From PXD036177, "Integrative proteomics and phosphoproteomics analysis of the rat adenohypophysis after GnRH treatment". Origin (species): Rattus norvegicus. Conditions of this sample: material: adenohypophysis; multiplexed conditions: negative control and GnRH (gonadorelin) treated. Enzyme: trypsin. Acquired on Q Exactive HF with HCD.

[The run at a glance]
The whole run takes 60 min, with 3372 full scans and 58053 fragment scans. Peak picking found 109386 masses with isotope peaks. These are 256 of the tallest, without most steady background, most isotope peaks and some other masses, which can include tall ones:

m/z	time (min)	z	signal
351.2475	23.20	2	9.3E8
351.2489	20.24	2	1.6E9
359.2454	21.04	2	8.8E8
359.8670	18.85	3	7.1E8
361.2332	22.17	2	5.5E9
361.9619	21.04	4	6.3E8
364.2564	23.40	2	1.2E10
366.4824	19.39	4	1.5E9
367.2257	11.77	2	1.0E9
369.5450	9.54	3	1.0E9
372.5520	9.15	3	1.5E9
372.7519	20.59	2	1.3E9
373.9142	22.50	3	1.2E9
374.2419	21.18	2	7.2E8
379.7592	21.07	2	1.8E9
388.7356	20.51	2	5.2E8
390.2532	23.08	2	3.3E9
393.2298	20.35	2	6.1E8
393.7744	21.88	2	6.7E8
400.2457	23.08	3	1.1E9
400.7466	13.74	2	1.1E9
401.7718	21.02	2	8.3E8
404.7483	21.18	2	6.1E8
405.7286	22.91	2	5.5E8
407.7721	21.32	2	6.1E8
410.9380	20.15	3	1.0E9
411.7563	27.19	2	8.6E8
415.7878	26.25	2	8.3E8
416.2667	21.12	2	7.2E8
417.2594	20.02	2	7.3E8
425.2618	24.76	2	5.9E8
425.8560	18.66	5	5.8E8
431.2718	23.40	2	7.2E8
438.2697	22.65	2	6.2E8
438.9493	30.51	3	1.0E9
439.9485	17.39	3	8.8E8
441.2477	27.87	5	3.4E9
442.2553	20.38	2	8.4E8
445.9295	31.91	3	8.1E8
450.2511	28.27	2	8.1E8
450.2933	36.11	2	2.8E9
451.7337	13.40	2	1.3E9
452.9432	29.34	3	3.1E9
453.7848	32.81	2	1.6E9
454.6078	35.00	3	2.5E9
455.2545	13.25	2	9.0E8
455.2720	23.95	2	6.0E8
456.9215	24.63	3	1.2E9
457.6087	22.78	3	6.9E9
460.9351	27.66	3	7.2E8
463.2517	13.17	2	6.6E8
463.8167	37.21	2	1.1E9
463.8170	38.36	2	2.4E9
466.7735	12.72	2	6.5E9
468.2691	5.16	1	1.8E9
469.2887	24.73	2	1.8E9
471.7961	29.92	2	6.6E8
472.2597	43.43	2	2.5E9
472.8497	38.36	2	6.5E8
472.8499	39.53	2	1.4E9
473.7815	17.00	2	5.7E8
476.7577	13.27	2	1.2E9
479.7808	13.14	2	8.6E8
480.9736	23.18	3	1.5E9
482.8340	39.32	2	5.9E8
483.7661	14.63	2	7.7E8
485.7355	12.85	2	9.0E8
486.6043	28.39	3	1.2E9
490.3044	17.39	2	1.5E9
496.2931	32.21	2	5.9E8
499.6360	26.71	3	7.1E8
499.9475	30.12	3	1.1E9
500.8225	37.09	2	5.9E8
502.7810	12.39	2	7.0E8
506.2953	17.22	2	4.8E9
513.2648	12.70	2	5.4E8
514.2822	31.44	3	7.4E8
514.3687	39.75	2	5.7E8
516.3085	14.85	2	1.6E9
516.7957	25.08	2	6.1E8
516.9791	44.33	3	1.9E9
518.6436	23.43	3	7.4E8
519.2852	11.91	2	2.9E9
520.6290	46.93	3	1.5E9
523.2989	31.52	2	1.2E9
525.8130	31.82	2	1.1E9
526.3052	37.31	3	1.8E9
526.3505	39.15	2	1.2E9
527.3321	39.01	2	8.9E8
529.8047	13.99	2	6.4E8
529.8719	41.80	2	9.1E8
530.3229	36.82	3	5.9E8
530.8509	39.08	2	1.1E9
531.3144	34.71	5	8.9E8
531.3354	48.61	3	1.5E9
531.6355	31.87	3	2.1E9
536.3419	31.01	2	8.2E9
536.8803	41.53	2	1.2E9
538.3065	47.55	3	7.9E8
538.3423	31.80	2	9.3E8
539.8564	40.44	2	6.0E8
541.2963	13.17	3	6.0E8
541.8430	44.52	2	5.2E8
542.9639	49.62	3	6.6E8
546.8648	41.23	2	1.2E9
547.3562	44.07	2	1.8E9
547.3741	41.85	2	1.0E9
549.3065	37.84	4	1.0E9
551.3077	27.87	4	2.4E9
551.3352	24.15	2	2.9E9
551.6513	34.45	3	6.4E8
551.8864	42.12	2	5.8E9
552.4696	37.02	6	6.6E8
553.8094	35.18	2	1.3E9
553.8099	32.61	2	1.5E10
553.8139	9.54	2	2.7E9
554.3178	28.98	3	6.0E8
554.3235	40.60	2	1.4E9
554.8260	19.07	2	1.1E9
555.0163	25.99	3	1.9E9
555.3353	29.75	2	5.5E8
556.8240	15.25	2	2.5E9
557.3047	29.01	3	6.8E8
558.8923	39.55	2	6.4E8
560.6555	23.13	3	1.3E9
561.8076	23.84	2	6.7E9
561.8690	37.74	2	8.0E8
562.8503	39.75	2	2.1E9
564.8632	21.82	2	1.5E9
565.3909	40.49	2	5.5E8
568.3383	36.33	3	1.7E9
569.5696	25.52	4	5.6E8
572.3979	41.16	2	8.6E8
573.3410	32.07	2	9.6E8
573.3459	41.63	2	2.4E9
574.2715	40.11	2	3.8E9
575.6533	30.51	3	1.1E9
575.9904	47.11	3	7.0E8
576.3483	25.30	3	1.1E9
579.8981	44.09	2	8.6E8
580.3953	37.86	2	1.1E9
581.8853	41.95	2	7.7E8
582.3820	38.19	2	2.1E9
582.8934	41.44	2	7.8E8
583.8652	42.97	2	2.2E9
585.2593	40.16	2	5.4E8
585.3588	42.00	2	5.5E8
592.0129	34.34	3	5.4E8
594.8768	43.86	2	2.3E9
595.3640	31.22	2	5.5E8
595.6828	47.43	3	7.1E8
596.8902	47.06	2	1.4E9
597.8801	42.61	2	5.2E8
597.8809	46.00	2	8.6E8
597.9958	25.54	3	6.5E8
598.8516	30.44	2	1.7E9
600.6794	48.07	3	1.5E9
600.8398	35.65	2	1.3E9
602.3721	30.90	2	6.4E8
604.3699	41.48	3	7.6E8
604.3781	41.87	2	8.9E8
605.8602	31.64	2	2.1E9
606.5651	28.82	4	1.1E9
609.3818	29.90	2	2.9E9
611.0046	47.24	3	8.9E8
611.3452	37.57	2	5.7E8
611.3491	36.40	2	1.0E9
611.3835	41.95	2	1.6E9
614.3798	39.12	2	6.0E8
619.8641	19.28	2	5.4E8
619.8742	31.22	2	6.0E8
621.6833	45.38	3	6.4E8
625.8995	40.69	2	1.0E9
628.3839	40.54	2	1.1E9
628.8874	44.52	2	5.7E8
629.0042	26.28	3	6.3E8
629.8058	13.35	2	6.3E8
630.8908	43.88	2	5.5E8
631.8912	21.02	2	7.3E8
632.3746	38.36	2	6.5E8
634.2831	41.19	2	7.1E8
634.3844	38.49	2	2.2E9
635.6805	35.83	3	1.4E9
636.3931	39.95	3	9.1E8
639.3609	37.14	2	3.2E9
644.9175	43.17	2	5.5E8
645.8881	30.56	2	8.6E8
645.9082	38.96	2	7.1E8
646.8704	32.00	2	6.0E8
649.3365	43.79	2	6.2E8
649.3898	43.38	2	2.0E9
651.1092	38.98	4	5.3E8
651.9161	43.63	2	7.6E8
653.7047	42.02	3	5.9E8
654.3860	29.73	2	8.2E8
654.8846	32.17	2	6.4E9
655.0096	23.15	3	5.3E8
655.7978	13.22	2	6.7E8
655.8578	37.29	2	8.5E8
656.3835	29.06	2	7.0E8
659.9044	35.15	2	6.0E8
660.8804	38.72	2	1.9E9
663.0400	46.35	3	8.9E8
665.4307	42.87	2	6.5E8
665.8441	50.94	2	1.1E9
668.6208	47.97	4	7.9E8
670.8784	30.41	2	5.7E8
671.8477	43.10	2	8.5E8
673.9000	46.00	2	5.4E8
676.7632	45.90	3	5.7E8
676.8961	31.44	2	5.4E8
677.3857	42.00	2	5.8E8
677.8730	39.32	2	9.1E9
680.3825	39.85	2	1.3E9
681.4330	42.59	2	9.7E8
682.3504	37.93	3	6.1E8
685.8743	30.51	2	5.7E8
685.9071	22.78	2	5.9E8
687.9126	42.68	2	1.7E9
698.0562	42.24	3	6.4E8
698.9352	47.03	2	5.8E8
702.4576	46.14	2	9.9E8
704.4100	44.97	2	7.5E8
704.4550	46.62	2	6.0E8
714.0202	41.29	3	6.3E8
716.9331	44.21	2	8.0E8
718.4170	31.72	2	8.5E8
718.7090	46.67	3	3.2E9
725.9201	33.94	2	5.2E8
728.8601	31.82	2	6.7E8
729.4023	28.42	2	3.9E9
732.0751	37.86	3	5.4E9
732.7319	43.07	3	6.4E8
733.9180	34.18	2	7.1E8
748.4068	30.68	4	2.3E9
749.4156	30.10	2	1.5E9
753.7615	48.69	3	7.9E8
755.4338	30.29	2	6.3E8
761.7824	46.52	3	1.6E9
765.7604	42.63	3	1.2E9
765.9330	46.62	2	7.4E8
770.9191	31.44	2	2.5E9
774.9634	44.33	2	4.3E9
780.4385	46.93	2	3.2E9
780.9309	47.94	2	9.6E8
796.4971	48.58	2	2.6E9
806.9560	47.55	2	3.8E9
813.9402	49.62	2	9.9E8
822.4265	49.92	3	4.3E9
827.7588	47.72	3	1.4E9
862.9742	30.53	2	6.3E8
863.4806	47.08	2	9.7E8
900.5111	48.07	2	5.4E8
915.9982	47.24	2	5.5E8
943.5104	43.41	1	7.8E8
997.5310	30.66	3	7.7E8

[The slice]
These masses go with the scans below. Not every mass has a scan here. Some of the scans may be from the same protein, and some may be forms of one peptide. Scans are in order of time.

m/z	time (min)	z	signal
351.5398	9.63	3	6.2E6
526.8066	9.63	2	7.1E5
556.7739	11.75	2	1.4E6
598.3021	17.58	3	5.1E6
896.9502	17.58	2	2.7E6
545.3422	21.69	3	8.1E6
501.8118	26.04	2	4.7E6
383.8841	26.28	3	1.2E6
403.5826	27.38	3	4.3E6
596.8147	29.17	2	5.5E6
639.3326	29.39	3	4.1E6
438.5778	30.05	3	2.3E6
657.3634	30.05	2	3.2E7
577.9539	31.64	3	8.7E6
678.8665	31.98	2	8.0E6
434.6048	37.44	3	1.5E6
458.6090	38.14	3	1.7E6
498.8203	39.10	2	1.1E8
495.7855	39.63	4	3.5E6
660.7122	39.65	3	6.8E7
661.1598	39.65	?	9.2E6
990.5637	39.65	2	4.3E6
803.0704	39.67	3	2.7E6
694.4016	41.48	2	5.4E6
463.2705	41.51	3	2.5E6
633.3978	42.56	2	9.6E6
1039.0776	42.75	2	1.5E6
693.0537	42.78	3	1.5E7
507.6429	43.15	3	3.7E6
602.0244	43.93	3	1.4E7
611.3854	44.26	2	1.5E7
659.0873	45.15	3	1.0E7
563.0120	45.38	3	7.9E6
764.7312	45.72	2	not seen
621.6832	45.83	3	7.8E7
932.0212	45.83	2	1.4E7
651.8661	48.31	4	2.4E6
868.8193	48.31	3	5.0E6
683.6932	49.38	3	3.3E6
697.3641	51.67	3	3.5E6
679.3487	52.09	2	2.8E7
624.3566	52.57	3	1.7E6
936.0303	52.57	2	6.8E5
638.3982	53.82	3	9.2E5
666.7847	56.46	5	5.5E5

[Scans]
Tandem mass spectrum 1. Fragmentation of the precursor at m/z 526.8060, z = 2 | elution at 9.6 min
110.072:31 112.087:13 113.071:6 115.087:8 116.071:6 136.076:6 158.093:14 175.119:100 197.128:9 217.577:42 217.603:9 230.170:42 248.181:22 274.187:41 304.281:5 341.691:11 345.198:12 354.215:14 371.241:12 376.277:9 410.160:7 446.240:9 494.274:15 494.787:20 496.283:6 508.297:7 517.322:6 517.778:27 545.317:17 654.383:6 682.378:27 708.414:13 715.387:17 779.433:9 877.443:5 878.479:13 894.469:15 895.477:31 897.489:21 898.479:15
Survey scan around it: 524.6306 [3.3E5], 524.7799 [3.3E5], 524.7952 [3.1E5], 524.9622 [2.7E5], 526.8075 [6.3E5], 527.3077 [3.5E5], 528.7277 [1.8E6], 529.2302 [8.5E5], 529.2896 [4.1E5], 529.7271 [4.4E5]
Interpreted peaks:
| m/z | ion |
|---|---|
| 175.12 | y1 |
| 230.17 | tag ion |
| 274.19 | y2 |
| 110.07 | H immonium |
| 682.38 | b4 |
| 545.32 | b3 |
| 158.09 | y1-NH3 |
| 354.22 | y3-NH3 |
| 112.09 | R-NH3 immonium |
| 878.48 | b6 |
| 708.41 | y6 |
| 345.20 | b1 |
| 371.24 | y3 |
| 341.69 | b4++ |
| 197.13 | int(PV) |
| 446.24 | b2 |
| 779.43 | b5 |
| 508.30 | y4 |
| 517.32 | a3 |
Candidate: (+229.16)-DTVHPVR - 0.99

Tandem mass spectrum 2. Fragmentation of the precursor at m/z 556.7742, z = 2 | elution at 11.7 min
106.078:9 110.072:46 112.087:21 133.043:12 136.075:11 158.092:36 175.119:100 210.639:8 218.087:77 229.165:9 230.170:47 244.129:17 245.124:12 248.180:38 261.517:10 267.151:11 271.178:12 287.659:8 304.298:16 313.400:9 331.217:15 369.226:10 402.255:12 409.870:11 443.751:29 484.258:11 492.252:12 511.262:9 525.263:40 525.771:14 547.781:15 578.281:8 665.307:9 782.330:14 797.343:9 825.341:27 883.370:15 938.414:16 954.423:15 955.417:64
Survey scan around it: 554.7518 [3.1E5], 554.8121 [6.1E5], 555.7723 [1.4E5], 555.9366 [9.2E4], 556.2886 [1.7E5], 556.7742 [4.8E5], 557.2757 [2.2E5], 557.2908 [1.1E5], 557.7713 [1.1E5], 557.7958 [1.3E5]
Interpreted peaks:
| m/z | ion |
|---|---|
| 175.12 | y1 |
| 230.17 | tag ion |
| 158.09 | y1-NH3 |
| 825.34 | b5 |
| 112.09 | R-NH3 immonium |
| 938.41 | b6 |
| 331.22 | b1 |
| 782.33 | y6 |
| 133.04 | C(cam) immonium |
| 271.18 | y2-NH3 |
| 797.34 | a5 |
| 665.31 | b4 |
| 578.28 | b3 |
Candidate: (+229.16)-TSC(+57.02)SC(+57.02)LR - 0.95

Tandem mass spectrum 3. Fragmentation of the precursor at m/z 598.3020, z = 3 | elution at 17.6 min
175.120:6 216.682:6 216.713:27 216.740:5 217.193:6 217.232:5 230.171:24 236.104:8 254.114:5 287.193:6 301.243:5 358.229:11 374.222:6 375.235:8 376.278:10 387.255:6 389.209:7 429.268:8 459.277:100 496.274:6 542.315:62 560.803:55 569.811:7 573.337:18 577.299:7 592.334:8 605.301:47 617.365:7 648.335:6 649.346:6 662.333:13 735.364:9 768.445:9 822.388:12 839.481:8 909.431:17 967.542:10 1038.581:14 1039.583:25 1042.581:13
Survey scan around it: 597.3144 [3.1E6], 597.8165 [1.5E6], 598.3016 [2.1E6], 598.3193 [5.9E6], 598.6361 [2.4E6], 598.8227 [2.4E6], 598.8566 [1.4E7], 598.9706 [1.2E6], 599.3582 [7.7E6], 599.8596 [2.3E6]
Interpreted peaks:
| m/z | ion |
|---|---|
| 542.32 | b4 |
| 230.17 | tag ion |
| 909.43 | y9 |
| 822.39 | y8 |
| 735.36 | y7 |
| 375.24 | y3 |
| 577.30 | y5 |
| 374.22 | b2 |
| 287.19 | b1 |
| 648.34 | y6 |
| 175.12 | y1 |
Candidate: (+229.16)-GSPAPSSASSSASDLSR - 0.99

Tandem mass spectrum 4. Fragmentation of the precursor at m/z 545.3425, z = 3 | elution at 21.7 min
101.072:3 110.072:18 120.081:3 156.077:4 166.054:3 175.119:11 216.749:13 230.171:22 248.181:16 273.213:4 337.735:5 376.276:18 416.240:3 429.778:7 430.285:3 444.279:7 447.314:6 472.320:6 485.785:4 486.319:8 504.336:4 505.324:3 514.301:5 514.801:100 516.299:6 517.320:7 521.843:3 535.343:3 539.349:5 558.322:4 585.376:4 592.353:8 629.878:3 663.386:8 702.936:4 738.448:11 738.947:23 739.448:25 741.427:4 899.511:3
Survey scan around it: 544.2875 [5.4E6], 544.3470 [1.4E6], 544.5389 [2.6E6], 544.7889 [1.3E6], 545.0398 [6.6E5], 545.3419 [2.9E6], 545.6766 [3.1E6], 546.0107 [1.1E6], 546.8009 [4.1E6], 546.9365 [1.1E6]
Interpreted peaks:
| m/z | ion |
|---|---|
| 230.17 | tag ion |
| 376.28 | y1 |
| 486.32 | b5++ |
| 592.35 | y3 |
| 663.39 | y4 |
| 429.78 | b4++ |
| 337.74 | b2++ |
| 521.84 | b6++ |
| 505.32 | y2 |
| 629.88 | b8++ |
Candidate: (+229.16)-K(+229.16)SPSLASEK(+229.16) - 0.99

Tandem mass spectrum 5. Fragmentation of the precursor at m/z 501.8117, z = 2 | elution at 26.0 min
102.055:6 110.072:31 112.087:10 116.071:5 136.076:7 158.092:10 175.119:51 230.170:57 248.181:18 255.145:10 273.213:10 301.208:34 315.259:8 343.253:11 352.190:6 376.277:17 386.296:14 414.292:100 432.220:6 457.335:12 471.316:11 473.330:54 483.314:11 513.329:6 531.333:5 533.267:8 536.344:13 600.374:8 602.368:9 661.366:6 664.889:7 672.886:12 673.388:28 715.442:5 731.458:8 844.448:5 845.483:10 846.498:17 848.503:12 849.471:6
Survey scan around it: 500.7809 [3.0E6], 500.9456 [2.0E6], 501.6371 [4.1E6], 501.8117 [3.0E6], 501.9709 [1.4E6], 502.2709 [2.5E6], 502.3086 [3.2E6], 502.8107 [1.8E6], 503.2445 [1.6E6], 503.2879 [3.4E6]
Interpreted peaks:
| m/z | ion |
|---|---|
| 230.17 | tag ion |
| 175.12 | y1 |
| 343.25 | b1 |
| 158.09 | y1-NH3 |
| 255.15 | y2-NH3 |
| 112.09 | R-NH3 immonium |
| 731.46 | b5 |
| 315.26 | a1 |
| 513.33 | b3-H2O |
| 531.33 | b3 |
Candidate: (+229.16)-LSTISPR - 0.95

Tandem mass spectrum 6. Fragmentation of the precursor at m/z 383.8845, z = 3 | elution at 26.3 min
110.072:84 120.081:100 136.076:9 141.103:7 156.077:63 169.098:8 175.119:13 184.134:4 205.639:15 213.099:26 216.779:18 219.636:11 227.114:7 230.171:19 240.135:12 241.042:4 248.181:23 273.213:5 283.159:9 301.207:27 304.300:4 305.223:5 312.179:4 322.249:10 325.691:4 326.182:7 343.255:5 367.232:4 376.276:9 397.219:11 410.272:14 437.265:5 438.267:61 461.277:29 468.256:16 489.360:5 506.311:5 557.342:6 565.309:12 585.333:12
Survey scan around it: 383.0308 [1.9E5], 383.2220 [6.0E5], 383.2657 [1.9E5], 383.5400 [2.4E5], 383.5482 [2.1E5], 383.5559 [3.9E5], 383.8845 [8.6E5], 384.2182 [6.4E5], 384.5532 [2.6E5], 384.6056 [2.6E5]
Interpreted peaks:
| m/z | ion |
|---|---|
| 120.08 | F immonium |
| 110.07 | H immonium |
| 156.08 | y1 |
| 438.27 | b2 |
| 301.21 | b1 |
| 213.10 | y2 |
| 230.17 | tag ion |
| 468.26 | y5 |
| 410.27 | a2 |
| 240.14 | int(PAA) |
| 565.31 | y6 |
| 585.33 | b3 |
| 219.64 | b2++ |
| 397.22 | y4 |
| 283.16 | y6++ |
| 169.10 | int(PA) |
| 141.10 | int(PA-CO) |
| 326.18 | y3 |
| 557.34 | a3 |
| 273.21 | a1 |
Candidate: (+229.16)-AHFPAALGH - 0.99

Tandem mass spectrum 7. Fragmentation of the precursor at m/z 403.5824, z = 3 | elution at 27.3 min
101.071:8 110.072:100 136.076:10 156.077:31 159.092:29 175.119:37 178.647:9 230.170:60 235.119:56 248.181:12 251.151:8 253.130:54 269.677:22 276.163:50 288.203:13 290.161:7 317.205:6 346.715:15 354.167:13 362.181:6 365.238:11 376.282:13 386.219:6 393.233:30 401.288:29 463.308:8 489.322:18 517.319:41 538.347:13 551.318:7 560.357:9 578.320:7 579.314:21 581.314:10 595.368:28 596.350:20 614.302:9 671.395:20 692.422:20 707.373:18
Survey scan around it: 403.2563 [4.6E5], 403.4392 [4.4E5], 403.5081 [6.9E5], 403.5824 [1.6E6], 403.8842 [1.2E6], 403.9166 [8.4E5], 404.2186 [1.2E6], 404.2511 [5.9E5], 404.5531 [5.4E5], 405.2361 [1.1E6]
Interpreted peaks:
| m/z | ion |
|---|---|
| 110.07 | H immonium |
| 230.17 | tag ion |
| 517.32 | b3 |
| 175.12 | y1 |
| 401.29 | y3 |
| 595.37 | y5 |
| 269.68 | y4++ |
| 671.40 | b5 |
| 692.42 | y6 |
| 489.32 | a3 |
| 346.72 | y6++ |
| 288.20 | y2 |
| 538.35 | y4 |
| 251.15 | int(HL) |
| 317.21 | b1 |
Candidate: (+229.16)-SSLPGHLLR - 0.99

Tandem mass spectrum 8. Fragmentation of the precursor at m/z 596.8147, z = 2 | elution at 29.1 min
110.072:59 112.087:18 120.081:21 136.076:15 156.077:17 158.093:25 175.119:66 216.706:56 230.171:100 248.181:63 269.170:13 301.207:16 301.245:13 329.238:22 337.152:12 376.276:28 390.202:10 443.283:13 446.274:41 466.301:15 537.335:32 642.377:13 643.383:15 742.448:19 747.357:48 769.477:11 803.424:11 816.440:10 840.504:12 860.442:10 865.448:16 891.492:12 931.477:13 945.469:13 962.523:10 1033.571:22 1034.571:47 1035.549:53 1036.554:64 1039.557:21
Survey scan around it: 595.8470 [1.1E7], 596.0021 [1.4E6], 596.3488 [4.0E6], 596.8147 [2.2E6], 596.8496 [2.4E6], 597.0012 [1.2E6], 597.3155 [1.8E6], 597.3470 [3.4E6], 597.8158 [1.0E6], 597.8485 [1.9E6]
Interpreted peaks:
| m/z | ion |
|---|---|
| 230.17 | tag ion |
| 175.12 | y1 |
| 747.36 | b4 |
| 446.27 | y4 |
| 158.09 | y1-NH3 |
| 112.09 | R-NH3 immonium |
| 931.48 | b6 |
| 803.42 | y7 |
| 390.20 | b1 |
| 860.44 | b5 |
Candidate: (+229.16)-C(+57.02)LEDLASR - 0.98

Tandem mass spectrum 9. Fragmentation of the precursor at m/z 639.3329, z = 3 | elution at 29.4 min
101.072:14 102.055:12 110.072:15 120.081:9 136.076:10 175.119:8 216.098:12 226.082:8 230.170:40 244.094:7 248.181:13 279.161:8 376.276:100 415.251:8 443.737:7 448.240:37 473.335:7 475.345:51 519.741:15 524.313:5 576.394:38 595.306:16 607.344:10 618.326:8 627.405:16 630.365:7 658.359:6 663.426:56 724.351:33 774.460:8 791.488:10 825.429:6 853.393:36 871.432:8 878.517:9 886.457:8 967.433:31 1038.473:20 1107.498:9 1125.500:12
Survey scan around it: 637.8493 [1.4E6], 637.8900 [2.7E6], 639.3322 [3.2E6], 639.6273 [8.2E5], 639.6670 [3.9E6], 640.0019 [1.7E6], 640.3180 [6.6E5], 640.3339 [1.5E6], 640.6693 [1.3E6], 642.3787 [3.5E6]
Interpreted peaks:
| m/z | ion |
|---|---|
| 376.28 | y1 |
| 663.43 | y4 |
| 475.35 | y2 |
| 230.17 | tag ion |
| 576.39 | y3 |
| 448.24 | b1 |
| 853.39 | b4 |
| 724.35 | b3 |
| 967.43 | b5 |
| 1038.47 | b6 |
| 595.31 | b2 |
| 101.07 | Q immonium |
| 216.10 | int(SQ) |
| 1125.50 | b7 |
| 102.06 | E immonium |
| 791.49 | y5 |
| 1107.50 | b7-H2O |
| 120.08 | F immonium |
| 878.52 | y6 |
| 226.08 | int(EN-H2O) |
| 774.46 | y5-NH3 |
| 244.09 | int(EN) |
Candidate: (+229.16)-W(+31.99)FEENASQSTVK(+229.16) - 0.90

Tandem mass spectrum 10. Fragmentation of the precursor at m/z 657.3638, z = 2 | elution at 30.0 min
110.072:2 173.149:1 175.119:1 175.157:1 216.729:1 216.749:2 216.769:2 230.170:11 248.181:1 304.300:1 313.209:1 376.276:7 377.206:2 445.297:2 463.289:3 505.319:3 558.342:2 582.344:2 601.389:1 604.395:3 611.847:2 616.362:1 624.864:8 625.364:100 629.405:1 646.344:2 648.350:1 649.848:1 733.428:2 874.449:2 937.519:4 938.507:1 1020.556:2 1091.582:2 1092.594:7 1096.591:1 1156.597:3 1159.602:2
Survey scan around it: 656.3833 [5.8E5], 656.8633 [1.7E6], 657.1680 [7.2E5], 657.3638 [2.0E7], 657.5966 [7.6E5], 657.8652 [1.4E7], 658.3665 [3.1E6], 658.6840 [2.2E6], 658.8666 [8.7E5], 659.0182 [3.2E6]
Interpreted peaks:
| m/z | ion |
|---|---|
| 625.36 | prec-CH4SO++ |
| 230.17 | tag ion |
| 376.28 | y1 |
| 937.52 | y6 |
| 505.32 | y2 |
| 646.34 | b4-CH4SO |
| 377.21 | b1 |
| 733.43 | y4 |
| 874.45 | b6-CH4SO |
Candidate: (+229.16)-M(+15.99)GFEVEK(+229.16) - 0.90

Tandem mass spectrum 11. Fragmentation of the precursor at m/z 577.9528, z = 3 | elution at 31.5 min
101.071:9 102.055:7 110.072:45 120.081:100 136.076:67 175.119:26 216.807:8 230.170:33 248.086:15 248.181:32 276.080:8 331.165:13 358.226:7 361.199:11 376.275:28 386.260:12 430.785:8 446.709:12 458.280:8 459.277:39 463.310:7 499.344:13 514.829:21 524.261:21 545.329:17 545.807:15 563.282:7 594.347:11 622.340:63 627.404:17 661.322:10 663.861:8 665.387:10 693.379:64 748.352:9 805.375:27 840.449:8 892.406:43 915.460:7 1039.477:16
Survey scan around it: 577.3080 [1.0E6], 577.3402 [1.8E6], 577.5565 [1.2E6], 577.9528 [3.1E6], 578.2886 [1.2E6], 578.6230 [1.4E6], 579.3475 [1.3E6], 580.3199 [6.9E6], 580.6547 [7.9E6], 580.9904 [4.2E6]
Interpreted peaks:
| m/z | ion |
|---|---|
| 120.08 | F immonium |
| 136.08 | Y immonium |
| 693.38 | b5 |
| 622.34 | b4 |
| 110.07 | H immonium |
| 892.41 | y7 |
| 459.28 | b3 |
| 230.17 | tag ion |
| 805.38 | y6 |
| 175.12 | y1 |
| 524.26 | y3 |
| 1039.48 | y8 |
| 331.17 | y4++ |
| 446.71 | y7++ |
| 594.35 | a4 |
| 361.20 | y2 |
| 661.32 | y4 |
| 665.39 | a5 |
| 748.35 | y5 |
| 840.45 | b6 |
| 358.23 | b2 |
Candidate: (+229.16)-GATYAFSGSHYWR - 0.99

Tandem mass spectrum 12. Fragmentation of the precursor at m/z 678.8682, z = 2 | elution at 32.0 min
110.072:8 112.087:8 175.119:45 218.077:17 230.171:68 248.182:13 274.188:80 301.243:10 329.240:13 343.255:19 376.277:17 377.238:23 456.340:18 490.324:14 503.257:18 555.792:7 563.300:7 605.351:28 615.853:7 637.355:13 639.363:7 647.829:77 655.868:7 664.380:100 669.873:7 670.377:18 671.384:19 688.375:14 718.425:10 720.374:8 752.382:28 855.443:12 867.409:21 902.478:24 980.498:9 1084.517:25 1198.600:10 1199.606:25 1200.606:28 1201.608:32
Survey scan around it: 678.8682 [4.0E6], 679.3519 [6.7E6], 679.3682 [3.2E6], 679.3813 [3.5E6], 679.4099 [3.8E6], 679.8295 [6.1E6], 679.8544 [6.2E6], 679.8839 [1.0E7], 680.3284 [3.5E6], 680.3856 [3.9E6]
Interpreted peaks:
| m/z | ion |
|---|---|
| 230.17 | tag ion |
| 605.35 | b3 |
| 752.38 | y4 |
| 377.24 | b1 |
| 867.41 | y5 |
| 376.28 | y1 |
| 490.32 | b2 |
| 637.36 | y3 |
| 980.50 | y6 |
| 720.37 | b4 |
Candidate: (+229.16)-FIN(+0.98)DC(+57.02)TK(+229.16) - 0.99

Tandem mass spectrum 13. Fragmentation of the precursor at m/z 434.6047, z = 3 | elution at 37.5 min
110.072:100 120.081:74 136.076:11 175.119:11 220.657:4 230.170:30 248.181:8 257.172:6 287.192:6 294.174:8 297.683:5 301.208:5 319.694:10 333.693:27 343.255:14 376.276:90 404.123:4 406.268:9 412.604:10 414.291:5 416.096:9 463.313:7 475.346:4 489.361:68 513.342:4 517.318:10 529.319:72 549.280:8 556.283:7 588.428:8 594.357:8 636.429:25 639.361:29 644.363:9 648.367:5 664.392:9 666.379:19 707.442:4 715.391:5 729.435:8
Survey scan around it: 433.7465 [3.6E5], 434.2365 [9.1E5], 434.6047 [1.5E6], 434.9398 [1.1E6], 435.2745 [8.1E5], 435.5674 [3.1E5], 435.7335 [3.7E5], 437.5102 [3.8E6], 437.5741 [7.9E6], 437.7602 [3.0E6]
Interpreted peaks: -
Candidate: unassigned

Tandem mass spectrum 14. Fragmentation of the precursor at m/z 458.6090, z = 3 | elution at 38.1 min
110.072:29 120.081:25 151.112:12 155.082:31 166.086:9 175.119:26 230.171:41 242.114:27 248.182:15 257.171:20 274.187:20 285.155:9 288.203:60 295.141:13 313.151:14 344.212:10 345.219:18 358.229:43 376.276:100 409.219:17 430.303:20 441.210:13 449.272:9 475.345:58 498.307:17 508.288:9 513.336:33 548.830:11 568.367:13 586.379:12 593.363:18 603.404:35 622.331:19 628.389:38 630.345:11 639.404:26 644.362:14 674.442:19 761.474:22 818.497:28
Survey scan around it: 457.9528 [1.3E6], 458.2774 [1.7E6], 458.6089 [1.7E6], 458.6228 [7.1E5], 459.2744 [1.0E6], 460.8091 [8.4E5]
Interpreted peaks:
| m/z | ion |
|---|---|
| 358.23 | b1 |
| 230.17 | tag ion |
| 175.12 | y1 |
| 639.40 | b4 |
| 622.33 | y5 |
| 409.22 | y3 |
| 568.37 | b3 |
| 508.29 | y4 |
Candidate: (+229.16)-QPLALNVAYR - 0.99

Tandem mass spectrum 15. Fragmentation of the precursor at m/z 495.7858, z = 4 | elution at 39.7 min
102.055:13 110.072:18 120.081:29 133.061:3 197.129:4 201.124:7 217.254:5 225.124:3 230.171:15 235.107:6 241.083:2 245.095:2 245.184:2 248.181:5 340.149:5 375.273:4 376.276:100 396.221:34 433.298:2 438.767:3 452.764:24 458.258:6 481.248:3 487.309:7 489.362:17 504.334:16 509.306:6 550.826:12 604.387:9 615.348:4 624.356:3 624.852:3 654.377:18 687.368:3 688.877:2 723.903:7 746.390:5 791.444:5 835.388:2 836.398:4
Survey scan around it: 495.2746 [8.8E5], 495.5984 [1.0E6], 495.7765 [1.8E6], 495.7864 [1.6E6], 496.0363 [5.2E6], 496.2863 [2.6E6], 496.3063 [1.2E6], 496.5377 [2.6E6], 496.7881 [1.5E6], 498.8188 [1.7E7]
Interpreted peaks:
| m/z | ion |
|---|---|
| 376.28 | y1 |
| 396.22 | b5++ |
| 452.76 | b6++ |
| 110.07 | H immonium |
| 654.38 | b4 |
| 489.36 | y2 |
| 230.17 | tag ion |
| 102.06 | E immonium |
| 550.83 | b8-H2O++ |
| 604.39 | y3 |
| 458.26 | b2 |
| 509.31 | b7++ |
| 746.39 | b11++ |
| 791.44 | b5 |
| 615.35 | b9-H2O++ |
| 197.13 | int(PV) |
| 624.85 | b9++ iso1 |
| 624.36 | b9++ |
| 245.18 | y2++ |
| 688.88 | b10++ |
Candidate: (+229.16)-NNPVHLITEEDLK(+229.16) - 0.99

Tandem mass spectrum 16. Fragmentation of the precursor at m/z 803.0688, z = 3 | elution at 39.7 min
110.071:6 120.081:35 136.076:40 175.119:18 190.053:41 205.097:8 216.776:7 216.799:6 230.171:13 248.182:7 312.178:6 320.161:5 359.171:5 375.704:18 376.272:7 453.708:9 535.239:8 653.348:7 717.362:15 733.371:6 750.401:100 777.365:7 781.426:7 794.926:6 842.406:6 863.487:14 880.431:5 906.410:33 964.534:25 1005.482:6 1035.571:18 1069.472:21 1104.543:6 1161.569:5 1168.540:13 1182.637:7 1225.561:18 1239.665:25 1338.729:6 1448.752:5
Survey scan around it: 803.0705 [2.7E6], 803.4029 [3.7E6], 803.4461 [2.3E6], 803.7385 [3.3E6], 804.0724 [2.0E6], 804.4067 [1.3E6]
Interpreted peaks:
| m/z | ion |
|---|---|
| 750.40 | y6 |
| 190.05 | b1 |
| 136.08 | Y immonium |
| 120.08 | F immonium |
| 906.41 | b5 |
| 1239.67 | y11 |
| 964.53 | y8 |
| 1069.47 | b6 |
| 175.12 | y1 |
| 1035.57 | y9 |
| 375.70 | y6++ |
| 1225.56 | b8 |
| 717.36 | int(DDK(+229.16)E) |
| 863.49 | y7 |
| 230.17 | tag ion |
| 1168.54 | b7 |
| 453.71 | b5++ |
| 535.24 | b6++ |
| 205.10 | int(GF) |
| 777.37 | b4 |
| 653.35 | y5 |
| 1182.64 | y10 |
| 842.41 | b5-CH4SO |
| 312.18 | y2 |
| 110.07 | H immonium |
| 733.37 | y6-NH3 |
| 1338.73 | y12 |
| 1104.54 | b7-CH4SO |
| 320.16 | int(YVG) |
| 1161.57 | b8-CH4SO |
Candidate: (+42.01)-M(+15.99)DDK(+229.16)EYVGFATLPNQVHR - 0.99

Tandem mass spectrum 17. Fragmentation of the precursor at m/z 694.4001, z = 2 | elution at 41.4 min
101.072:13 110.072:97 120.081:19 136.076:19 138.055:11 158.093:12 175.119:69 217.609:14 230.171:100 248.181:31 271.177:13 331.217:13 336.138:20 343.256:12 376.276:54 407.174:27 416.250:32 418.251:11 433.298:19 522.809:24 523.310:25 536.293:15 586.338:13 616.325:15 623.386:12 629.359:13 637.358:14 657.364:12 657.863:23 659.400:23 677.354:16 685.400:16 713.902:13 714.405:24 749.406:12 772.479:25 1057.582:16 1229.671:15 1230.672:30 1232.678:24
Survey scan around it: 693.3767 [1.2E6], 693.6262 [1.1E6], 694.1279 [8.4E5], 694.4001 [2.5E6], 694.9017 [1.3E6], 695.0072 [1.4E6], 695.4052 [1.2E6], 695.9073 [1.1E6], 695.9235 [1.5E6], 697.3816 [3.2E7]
Interpreted peaks:
| m/z | ion |
|---|---|
| 230.17 | tag ion |
| 175.12 | y1 |
| 772.48 | b5 |
| 659.40 | b4 |
| 1057.58 | y9 |
| 685.40 | prec-H2O++ |
| 616.33 | y5 |
| 271.18 | y2-NH3 |
| 101.07 | Q immonium |
| 331.22 | b1 |
| 158.09 | y1-NH3 |
| 418.25 | b2 |
Candidate: (+229.16)-TSIQLPAC(+57.02)LR - 0.99

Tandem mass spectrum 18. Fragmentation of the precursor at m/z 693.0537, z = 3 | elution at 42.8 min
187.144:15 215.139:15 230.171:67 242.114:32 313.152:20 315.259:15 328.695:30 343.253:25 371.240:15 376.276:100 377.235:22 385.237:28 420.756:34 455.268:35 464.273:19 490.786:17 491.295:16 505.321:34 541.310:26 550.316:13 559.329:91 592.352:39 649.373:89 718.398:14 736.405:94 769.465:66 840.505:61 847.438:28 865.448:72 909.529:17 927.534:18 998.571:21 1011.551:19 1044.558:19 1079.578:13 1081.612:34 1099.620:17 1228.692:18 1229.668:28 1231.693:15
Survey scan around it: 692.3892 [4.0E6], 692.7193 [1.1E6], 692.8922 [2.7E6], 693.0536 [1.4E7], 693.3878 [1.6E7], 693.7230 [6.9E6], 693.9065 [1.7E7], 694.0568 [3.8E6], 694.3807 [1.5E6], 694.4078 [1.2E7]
Interpreted peaks:
| m/z | ion |
|---|---|
| 376.28 | y1 |
| 736.41 | y5 |
| 559.33 | b3 |
| 649.37 | y4 |
| 865.45 | y6 |
| 230.17 | tag ion |
| 769.47 | b5 |
| 840.51 | b6 |
| 592.35 | y3 |
| 1081.61 | b9-H2O |
| 505.32 | y2 |
| 847.44 | y6-H2O |
| 998.57 | b8 |
| 927.53 | b7 |
| 909.53 | b7-H2O |
| 1099.62 | b9 |
| 187.14 | int(TL-CO) |
| 215.14 | int(TL) |
| 718.40 | y5-H2O |
| 1079.58 | y8 |
Candidate: (+229.16)-SLEPIASATLESGSEK(+229.16) - 0.98

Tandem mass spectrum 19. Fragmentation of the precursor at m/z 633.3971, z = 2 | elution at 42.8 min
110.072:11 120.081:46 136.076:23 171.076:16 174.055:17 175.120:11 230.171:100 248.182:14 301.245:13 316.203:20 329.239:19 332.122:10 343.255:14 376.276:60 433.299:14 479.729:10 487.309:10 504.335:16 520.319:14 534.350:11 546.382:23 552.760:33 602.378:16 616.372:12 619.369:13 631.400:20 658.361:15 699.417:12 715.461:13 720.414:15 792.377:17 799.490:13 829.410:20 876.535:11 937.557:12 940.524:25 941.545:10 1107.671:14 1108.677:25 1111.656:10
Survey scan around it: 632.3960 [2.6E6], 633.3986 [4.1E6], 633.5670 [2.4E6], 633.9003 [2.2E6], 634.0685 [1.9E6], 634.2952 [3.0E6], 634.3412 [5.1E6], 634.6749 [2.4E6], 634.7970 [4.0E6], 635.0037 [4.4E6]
Interpreted peaks:
| m/z | ion |
|---|---|
| 230.17 | tag ion |
| 376.28 | y1 |
| 546.38 | y3 |
| 136.08 | Y immonium |
| 329.24 | b1 |
| 720.41 | b4 |
| 301.25 | a1 |
| 937.56 | y6 |
Candidate: (+229.16)-VYLDGLK(+229.16) - 0.95

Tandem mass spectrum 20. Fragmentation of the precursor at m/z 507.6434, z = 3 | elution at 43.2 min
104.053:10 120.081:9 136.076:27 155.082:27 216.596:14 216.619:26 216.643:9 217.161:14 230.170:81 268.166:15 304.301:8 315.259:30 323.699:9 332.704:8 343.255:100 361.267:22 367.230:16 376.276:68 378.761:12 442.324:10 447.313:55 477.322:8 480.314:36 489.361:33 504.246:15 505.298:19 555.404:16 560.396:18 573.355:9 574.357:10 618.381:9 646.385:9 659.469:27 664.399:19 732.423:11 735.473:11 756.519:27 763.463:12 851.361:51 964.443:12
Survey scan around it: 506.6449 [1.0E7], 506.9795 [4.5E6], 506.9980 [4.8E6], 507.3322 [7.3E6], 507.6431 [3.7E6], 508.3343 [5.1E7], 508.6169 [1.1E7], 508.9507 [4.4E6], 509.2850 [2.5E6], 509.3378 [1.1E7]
Interpreted peaks:
| m/z | ion |
|---|---|
| 343.26 | b1 |
| 230.17 | tag ion |
| 376.28 | y1 |
| 315.26 | a1 |
| 574.36 | a3 |
| 104.05 | M immonium |
| 477.32 | y2 |
Candidate: (+229.16)-IMQTVEITK(+229.16) - 0.60; or another sequence or form - 0.40

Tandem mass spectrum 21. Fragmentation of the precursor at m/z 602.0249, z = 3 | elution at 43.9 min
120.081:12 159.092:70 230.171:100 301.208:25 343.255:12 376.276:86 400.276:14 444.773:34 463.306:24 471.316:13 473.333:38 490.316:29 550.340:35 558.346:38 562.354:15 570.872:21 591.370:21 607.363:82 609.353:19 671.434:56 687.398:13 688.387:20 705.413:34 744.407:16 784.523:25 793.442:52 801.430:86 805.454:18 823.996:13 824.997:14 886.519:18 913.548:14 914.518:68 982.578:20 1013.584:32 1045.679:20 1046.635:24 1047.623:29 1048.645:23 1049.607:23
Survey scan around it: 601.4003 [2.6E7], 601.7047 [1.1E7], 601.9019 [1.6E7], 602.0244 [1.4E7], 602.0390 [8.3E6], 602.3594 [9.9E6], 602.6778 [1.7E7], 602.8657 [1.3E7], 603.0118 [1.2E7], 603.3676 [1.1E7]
Interpreted peaks:
| m/z | ion |
|---|---|
| 230.17 | tag ion |
| 376.28 | y1 |
| 671.43 | b4 |
| 558.35 | b3 |
| 705.41 | y4 |
| 490.32 | y2 |
| 784.52 | b5 |
| 591.37 | y3 |
| 688.39 | y4-NH3 |
| 982.58 | b7-H2O |
| 913.55 | b6 |
| 687.40 | y4-H2O |
| 471.32 | b2 |
Candidate: (+229.16)-QISILESVNTNK(+229.16) - 0.98
Apparently also in the isolation window: (+229.16)-SIQADGLVWGSSK(+229.16), charge 3, m/z 602.68; its peaks: y3 550.34, y4 607.36, y5 793.44, b6 801.43, b7 914.52, b8 1013.58

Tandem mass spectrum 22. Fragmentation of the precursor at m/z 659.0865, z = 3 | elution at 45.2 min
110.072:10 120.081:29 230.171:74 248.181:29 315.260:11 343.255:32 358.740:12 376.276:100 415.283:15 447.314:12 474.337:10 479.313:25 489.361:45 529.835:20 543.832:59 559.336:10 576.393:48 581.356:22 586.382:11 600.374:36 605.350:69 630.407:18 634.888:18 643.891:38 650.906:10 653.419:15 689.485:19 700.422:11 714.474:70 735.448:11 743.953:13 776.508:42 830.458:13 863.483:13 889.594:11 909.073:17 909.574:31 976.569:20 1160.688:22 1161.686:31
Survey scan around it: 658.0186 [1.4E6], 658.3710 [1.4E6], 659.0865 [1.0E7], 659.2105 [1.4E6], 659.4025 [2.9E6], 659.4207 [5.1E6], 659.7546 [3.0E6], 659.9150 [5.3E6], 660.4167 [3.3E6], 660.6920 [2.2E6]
Interpreted peaks:
| m/z | ion |
|---|---|
| 376.28 | y1 |
| 230.17 | tag ion |
| 543.83 | b5++ |
| 576.39 | y3 |
| 489.36 | y2 |
| 776.51 | y5 |
| 643.89 | b7++ |
| 600.37 | b6++ |
| 479.31 | b4++ |
| 689.49 | y4 |
| 634.89 | b7-H2O++ |
| 415.28 | b3++ |
| 653.42 | prec-NH3+++ |
| 743.95 | b9++ |
| 358.74 | b2++ |
| 889.59 | y6 |
Candidate: (+229.16)-K(+229.16)ELQELSLSIK(+229.16) - 0.99
Apparently also in the isolation window: (+229.16)-LFDPQLK(+229.16), charge 2, m/z 659.91; its peaks: b3 605.35, y4 714.47, b5 830.46, y6 976.57

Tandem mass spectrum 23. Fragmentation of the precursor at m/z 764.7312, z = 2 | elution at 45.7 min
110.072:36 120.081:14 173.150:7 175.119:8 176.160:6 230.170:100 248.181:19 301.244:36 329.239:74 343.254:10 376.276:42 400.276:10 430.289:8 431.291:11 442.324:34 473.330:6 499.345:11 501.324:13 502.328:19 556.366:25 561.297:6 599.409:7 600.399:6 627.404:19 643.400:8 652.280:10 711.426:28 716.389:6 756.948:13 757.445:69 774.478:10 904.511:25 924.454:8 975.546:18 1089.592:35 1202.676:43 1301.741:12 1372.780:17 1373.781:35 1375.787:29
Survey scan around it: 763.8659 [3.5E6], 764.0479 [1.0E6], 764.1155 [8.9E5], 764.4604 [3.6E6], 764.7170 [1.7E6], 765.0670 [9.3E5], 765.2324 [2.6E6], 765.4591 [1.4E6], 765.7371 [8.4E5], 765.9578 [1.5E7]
Interpreted peaks: -
Candidate: no confident match

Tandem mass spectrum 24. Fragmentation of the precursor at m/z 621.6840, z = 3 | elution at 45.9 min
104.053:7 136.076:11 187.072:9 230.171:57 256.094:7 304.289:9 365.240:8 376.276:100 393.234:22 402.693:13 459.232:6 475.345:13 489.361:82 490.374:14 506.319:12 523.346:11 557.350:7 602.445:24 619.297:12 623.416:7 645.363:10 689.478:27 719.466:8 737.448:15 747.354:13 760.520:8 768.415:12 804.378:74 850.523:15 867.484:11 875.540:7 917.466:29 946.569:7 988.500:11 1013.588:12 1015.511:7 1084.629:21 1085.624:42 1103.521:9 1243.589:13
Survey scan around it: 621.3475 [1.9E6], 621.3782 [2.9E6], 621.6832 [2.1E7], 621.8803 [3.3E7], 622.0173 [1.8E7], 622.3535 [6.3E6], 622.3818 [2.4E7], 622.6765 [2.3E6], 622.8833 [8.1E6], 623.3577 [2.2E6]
Interpreted peaks:
| m/z | ion |
|---|---|
| 376.28 | y1 |
| 489.36 | y2 |
| 804.38 | b5 |
| 230.17 | tag ion |
| 917.47 | b6 |
| 689.48 | y4 |
| 602.45 | y3 |
| 1243.59 | b10-H2O |
| 747.35 | b4 |
| 619.30 | b3 |
| 988.50 | b7 |
| 1103.52 | b8 |
| 187.07 | int(AD) |
| 760.52 | y5 |
| 875.54 | y6 |
| 104.05 | M immonium |
| 946.57 | y7 |
Candidate: (+229.16)-MEEQGLADASLLK(+229.16) - 0.99

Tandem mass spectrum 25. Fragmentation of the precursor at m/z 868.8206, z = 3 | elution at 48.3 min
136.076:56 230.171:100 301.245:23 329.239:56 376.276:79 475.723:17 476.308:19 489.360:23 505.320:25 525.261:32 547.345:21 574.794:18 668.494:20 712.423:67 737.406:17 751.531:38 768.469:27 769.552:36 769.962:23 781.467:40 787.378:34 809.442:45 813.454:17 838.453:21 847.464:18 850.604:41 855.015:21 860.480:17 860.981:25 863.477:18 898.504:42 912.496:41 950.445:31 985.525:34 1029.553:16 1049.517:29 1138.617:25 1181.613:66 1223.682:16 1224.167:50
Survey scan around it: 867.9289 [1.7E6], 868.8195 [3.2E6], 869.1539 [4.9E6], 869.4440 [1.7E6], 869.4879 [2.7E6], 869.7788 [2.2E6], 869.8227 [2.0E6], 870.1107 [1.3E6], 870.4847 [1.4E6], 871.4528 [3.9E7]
Interpreted peaks:
| m/z | ion |
|---|---|
| 230.17 | tag ion |
| 376.28 | y1 |
| 712.42 | b9++ |
| 1181.61 | y8 |
| 136.08 | Y immonium |
| 329.24 | b1 |
| 809.44 | b5 |
| 898.50 | y12++ |
| 912.50 | b13++ |
| 781.47 | y4 |
| 1138.62 | y16++ |
| 489.36 | y2 |
| 301.25 | a1 |
| 547.35 | b3 |
| 476.31 | b2 |
| 813.45 | y10++ |
| 1029.55 | y14++ |
Candidate: (+229.16)-VFAFDAVSK(+229.16)PGMDYELK(+229.16) - 0.99

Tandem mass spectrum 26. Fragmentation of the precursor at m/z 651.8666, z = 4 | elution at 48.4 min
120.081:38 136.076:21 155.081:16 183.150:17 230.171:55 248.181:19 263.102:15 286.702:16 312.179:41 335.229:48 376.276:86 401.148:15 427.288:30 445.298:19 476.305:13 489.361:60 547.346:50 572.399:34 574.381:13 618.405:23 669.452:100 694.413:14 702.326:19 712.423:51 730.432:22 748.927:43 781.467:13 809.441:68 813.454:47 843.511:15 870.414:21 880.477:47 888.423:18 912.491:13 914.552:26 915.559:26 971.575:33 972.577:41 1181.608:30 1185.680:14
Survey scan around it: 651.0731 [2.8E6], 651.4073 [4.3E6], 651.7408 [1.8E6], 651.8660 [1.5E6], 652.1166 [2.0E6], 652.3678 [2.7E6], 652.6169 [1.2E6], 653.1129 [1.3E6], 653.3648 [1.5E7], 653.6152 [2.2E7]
The same neutral mass as scan 25, in a different charge state and at about the same time. Shared peaks include scan 25's b5, b9++, b13++, y1, y2, y4, y8 and y10++.
Interpreted peaks:
| m/z | ion |
|---|---|
| 376.28 | y1 |
| 809.44 | b5 |
| 489.36 | y2 |
| 230.17 | tag ion |
| 712.42 | b9++ |
| 547.35 | b3 |
| 813.45 | y10++ |
| 880.48 | b6 |
| 120.08 | F immonium |
| 427.29 | int(SK(+229.16)-H2O) |
| 1181.61 | y8 |
| 618.41 | y3 |
| 136.08 | Y immonium |
| 445.30 | int(SK(+229.16)) |
| 155.08 | int(PG) |
| 263.10 | int(FD) |
| 401.15 | int(PGMD) |
| 694.41 | b4 |
| 476.31 | b2 |
| 781.47 | y4 |
| 912.49 | b13++ |
Candidate: (+229.16)-VFAFDAVSK(+229.16)PGMDYELK(+229.16) - 0.99
Apparently also in the isolation window: (+229.16)-NALTTLAGPLTPPVK(+229.16), charge 3, m/z 651.07; its peaks: y3 572.40, y4 669.45, b5 730.43, b6 843.51, b7 914.55, b8 971.58

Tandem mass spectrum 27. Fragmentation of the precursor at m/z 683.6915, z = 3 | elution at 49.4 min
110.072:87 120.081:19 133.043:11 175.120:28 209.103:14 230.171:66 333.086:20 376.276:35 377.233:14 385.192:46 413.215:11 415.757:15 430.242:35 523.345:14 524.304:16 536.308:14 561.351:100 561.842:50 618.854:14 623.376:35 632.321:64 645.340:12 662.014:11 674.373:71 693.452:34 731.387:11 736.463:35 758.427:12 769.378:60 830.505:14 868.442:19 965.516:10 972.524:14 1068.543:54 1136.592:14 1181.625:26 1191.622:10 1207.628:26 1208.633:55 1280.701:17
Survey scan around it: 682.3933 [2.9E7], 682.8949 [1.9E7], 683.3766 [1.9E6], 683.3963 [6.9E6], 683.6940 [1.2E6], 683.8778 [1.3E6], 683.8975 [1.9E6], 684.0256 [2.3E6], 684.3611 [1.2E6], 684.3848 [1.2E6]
Interpreted peaks:
| m/z | ion |
|---|---|
| 110.07 | H immonium |
| 230.17 | tag ion |
| 632.32 | y6 |
| 769.38 | y7 |
| 1068.54 | b7 |
| 385.19 | y7++ |
| 736.46 | b4 |
| 623.38 | b3 |
| 430.24 | y4 |
| 175.12 | y1 |
| 1181.63 | b8 |
| 333.09 | int(C(+57.02)GD) |
| 120.08 | F immonium |
| 868.44 | y8 |
| 1280.70 | b9 |
| 524.30 | b2 |
| 209.10 | int(HA) |
| 133.04 | C(cam) immonium |
| 413.22 | y4-NH3 |
Candidate: (+229.16)-FFVLC(+57.02)GDLVHAMPGTR - 0.99

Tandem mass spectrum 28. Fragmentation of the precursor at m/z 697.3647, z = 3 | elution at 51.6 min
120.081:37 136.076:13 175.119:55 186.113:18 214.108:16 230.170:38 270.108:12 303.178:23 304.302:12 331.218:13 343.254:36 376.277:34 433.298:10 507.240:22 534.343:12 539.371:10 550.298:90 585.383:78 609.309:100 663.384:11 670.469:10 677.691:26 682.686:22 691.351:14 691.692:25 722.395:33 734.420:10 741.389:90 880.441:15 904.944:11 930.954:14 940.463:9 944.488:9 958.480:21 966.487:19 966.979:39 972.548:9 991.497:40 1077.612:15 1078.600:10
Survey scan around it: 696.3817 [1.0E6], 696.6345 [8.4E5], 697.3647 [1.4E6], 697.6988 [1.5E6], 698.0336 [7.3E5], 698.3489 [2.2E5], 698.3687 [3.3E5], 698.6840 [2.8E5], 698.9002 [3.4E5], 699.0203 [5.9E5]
Interpreted peaks:
| m/z | ion |
|---|---|
| 609.31 | b3 |
| 741.39 | y13++ |
| 175.12 | y1 |
| 230.17 | tag ion |
| 120.08 | F immonium |
| 722.40 | b4 |
| 691.69 | prec-NH3+++ |
| 303.18 | y2 |
| 1077.61 | y9 |
| 880.44 | y15++ |
| 691.35 | prec-H2O+++ |
| 136.08 | Y immonium |
| 331.22 | b1 |
Candidate: (+229.16)-TYDLPGDFLTQALTQR and a sodium ion in place of a proton (+21.982 Da), position not fixed by the fragments - 0.40; or another sequence or form - 0.60

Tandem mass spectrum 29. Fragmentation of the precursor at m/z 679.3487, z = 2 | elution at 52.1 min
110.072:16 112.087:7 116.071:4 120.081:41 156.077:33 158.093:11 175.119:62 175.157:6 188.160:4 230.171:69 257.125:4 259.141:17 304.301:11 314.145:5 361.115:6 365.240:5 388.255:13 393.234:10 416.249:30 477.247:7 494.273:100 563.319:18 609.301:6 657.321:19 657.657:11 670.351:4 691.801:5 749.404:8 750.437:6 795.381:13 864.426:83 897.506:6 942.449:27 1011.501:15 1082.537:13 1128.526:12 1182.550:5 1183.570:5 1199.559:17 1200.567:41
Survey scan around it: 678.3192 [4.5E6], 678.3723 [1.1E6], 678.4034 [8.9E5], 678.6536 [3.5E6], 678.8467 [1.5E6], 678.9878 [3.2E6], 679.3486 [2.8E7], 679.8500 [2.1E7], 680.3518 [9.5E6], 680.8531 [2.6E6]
Interpreted peaks:
| m/z | ion |
|---|---|
| 494.27 | y4 |
| 864.43 | b4 |
| 230.17 | tag ion |
| 175.12 | y1 |
| 120.08 | F immonium |
| 416.25 | b1 |
| 942.45 | y7 |
| 563.32 | b2 |
| 259.14 | y2-NH3 |
| 1011.50 | b5 |
| 1082.54 | b6 |
| 388.26 | a1 |
| 795.38 | y6 |
| 158.09 | y1-NH3 |
| 749.40 | b3 |
| 112.09 | R-NH3 immonium |
| 477.25 | y4-NH3 |
| 609.30 | y5 |
| 1183.57 | b7 |
| 670.35 | prec-H2O++ |
Candidate: (+229.16)-WFWDFATR - 0.99

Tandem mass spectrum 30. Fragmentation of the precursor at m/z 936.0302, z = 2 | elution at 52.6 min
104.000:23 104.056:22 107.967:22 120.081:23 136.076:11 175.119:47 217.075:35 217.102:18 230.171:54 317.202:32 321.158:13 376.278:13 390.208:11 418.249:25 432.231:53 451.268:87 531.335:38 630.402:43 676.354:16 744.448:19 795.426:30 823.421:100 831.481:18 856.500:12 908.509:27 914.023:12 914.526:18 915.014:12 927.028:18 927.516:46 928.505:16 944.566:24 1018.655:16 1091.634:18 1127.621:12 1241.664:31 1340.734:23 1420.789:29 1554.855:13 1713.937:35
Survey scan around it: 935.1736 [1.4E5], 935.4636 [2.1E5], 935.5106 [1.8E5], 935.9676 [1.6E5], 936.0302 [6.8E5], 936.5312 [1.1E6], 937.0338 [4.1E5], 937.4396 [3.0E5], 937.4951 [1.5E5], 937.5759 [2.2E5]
Interpreted peaks:
| m/z | ion |
|---|---|
| 451.27 | y3 |
| 230.17 | tag ion |
| 175.12 | y1 |
| 927.52 | prec-NH3++ |
| 630.40 | b4 |
| 531.34 | b3 |
| 317.20 | b1 |
| 1241.66 | y10 |
| 1420.79 | b11 |
| 418.25 | b2 |
| 944.57 | b7 |
| 1340.73 | y11 |
| 120.08 | F immonium |
| 744.45 | b5 |
| 1091.63 | b8 |
| 927.03 | prec-H2O++ |
| 831.48 | b6 |
| 1554.86 | y13 |
| 321.16 | y2-NH3 |
| 1127.62 | y9 |
| 136.08 | Y immonium |
Candidate: (+229.16)-STLVNSLFLTDLYR - 0.99

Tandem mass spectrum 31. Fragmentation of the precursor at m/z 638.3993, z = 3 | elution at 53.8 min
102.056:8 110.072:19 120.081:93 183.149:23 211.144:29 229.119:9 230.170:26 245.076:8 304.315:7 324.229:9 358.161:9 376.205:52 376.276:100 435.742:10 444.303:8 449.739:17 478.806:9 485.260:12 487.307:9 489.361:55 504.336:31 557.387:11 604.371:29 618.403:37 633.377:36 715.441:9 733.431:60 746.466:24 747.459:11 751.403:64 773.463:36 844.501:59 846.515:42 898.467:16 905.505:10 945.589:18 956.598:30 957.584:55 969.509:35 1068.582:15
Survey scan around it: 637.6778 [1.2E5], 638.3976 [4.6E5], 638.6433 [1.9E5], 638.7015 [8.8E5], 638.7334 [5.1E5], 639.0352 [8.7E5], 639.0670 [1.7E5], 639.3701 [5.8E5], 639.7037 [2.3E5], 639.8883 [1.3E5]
Interpreted peaks:
| m/z | ion |
|---|---|
| 376.28 | y1 |
| 844.50 | b6 |
| 957.58 | b7 |
| 633.38 | y3 |
| 773.46 | b5 |
| 504.34 | y2 |
| 956.60 | y6 |
| 230.17 | tag ion |
| 746.47 | y4 |
| 557.39 | b3 |
| 324.23 | int(LPL) |
| 478.81 | y6++ |
| 487.31 | y2-NH3 |
| 444.30 | b2 |
| 102.06 | E immonium |
Candidate: (+229.16)-TLLTDALPLLEQK(+229.16) - 0.99

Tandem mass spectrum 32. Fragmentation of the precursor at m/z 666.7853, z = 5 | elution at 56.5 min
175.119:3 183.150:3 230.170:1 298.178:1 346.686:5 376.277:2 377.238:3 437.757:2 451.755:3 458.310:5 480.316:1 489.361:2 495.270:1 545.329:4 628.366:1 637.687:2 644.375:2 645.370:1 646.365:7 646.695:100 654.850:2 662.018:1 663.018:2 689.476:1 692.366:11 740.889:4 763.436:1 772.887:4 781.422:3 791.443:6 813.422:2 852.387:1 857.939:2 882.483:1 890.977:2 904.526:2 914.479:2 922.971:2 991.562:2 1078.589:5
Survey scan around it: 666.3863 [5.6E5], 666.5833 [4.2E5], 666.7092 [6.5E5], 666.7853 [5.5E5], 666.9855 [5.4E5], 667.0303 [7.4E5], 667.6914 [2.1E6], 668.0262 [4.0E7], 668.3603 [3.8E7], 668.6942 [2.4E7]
Interpreted peaks:
| m/z | ion |
|---|---|
| 376.28 | y1 |
| 230.17 | tag ion |
| 480.32 | b2 |
| 763.44 | b5 |
| 495.27 | b7++ |
Candidate: (+229.16)-HIPDAPEEFISELAEHLIK(+229.16)PLNK(+229.16) selected as M+2 - 0.50; or (+229.16)-HIPDAPEEFISELAEHLIK(+229.16)PLN(+0.98)K(+229.16) selected as M+1 - 0.05; or another sequence or form - 0.45
A deamidated peptide is hard to tell from a heavier isotope of the unmodified one.

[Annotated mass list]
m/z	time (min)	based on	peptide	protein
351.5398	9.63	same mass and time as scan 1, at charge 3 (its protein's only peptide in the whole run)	(+229.16)-DTVHPVR	Oas1a (rests on one peptide)
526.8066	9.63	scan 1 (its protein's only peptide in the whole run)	(+229.16)-DTVHPVR	Oas1a (rests on one peptide)
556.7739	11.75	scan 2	(+229.16)-TSC(+57.02)SC(+57.02)LR	Med13
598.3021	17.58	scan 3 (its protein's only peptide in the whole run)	(+229.16)-GSPAPSSASSSASDLSR	Gps1 (rests on one peptide)
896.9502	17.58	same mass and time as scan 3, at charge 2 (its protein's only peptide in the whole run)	(+229.16)-GSPAPSSASSSASDLSR	Gps1 (rests on one peptide)
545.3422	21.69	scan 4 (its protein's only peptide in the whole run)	(+229.16)-K(+229.16)SPSLASEK(+229.16)	Gramd1c (rests on one peptide)
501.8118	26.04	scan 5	(+229.16)-LSTISPR	Morc4
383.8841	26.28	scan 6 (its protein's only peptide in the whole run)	(+229.16)-AHFPAALGH	Pitpnm3 (rests on one peptide)
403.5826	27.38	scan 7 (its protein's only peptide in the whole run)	(+229.16)-SSLPGHLLR	Nup107 (rests on one peptide)
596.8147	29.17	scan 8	(+229.16)-C(+57.02)LEDLASR	Nup85
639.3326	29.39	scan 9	(+229.16)-W(+31.99)FEENASQSTVK(+229.16)	Ilf2
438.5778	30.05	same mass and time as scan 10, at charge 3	(+229.16)-M(+15.99)GFEVEK(+229.16)	Atxn10
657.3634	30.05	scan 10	(+229.16)-M(+15.99)GFEVEK(+229.16)	Atxn10
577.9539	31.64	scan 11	(+229.16)-GATYAFSGSHYWR	Hpx
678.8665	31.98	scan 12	(+229.16)-FIN(+0.98)DC(+57.02)TK(+229.16)	Ufl1
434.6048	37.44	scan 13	not assigned	-
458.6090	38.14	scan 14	(+229.16)-QPLALNVAYR	Ilf2
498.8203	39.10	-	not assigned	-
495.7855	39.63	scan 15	(+229.16)-NNPVHLITEEDLK(+229.16)	Ufl1
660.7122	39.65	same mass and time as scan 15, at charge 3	(+229.16)-NNPVHLITEEDLK(+229.16)	Ufl1
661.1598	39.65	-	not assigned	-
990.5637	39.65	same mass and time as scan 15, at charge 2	(+229.16)-NNPVHLITEEDLK(+229.16)	Ufl1
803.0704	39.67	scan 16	(+42.01)-M(+15.99)DDK(+229.16)EYVGFATLPNQVHR	a variant or close relative of Septin4
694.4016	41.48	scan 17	(+229.16)-TSIQLPAC(+57.02)LR	Cog8
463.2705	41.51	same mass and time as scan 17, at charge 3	(+229.16)-TSIQLPAC(+57.02)LR	Cog8
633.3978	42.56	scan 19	(+229.16)-VYLDGLK(+229.16)	Uvrag
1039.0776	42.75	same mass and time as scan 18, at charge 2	(+229.16)-SLEPIASATLESGSEK(+229.16)	Cog8
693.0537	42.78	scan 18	(+229.16)-SLEPIASATLESGSEK(+229.16)	Cog8
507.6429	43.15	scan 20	(+229.16)-IMQTVEITK(+229.16) (uncertain)	Septin4, if the peptide is right
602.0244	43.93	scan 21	(+229.16)-QISILESVNTNK(+229.16)	Ufl1
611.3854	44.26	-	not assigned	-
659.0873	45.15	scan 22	(+229.16)-K(+229.16)ELQELSLSIK(+229.16)	Ufl1
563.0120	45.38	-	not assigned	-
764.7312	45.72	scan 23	not assigned	-
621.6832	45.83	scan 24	(+229.16)-MEEQGLADASLLK(+229.16)	Atxn10
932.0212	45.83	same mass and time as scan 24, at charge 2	(+229.16)-MEEQGLADASLLK(+229.16)	Atxn10
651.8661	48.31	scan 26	(+229.16)-VFAFDAVSK(+229.16)PGMDYELK(+229.16)	Irf2bpl
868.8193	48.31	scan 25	(+229.16)-VFAFDAVSK(+229.16)PGMDYELK(+229.16)	Irf2bpl
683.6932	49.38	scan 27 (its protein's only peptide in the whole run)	(+229.16)-FFVLC(+57.02)GDLVHAMPGTR	Cpped1 (rests on one peptide)
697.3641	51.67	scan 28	(+229.16)-TYDLPGDFLTQALTQR and a sodium ion in place of a proton (+21.982 Da), position not fixed by the fragments (only a guess)	Ufl1, if the peptide is right
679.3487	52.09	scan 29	(+229.16)-WFWDFATR	Hpx
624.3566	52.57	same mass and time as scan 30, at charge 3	(+229.16)-STLVNSLFLTDLYR	Septin4
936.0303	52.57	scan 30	(+229.16)-STLVNSLFLTDLYR	Septin4
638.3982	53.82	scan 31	(+229.16)-TLLTDALPLLEQK(+229.16)	Nup85
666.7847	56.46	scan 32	(+229.16)-HIPDAPEEFISELAEHLIK(+229.16)PLNK(+229.16) selected as M+2 (only a guess)	Ufl1, if the peptide is right

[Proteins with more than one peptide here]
- Scans 8 and 31: 2 peptides of Nuclear pore complex protein Nup85 (Nup85, Q4QQS8). These scans cover residues 576-588 and 603-610 of its 656 residues.
- Scans 9 and 14: 2 peptides of Interleukin enhancer-binding factor 2 (Ilf2, A0A0G2K368). These scans cover residues 210-221 and 260-269 of its 390 residues.
- Scans 10 and 24: 2 peptides of Ataxin-10 (Atxn10, Q9ER24). These scans cover residues 439-451 and 453-459 of its 475 residues.
- Scans 11 and 29: 2 peptides of Hemopexin (Hpx, P20059). These scans cover residues 167-174 and 270-282 of its 460 residues.
- Scans 12, 15, 21 and 22: 4 peptides of E3 UFM1-protein ligase 1 (Ufl1, B2GV24). These scans cover residues 368-374, 390-414 and 769-779 of its 793 residues. Scans 28 and 32 may belong here too.
- Scans 16 and 30: 2 peptides of Septin-4 (Septin4, A0A096MJN4) or of its close relatives. Scan 20 may belong here too.
- Scans 17 and 18: 2 peptides of Conserved oligomeric Golgi complex subunit 8 (Cog8, A6IYY8). These scans cover residues 224-233 and 593-608 of its 634 residues.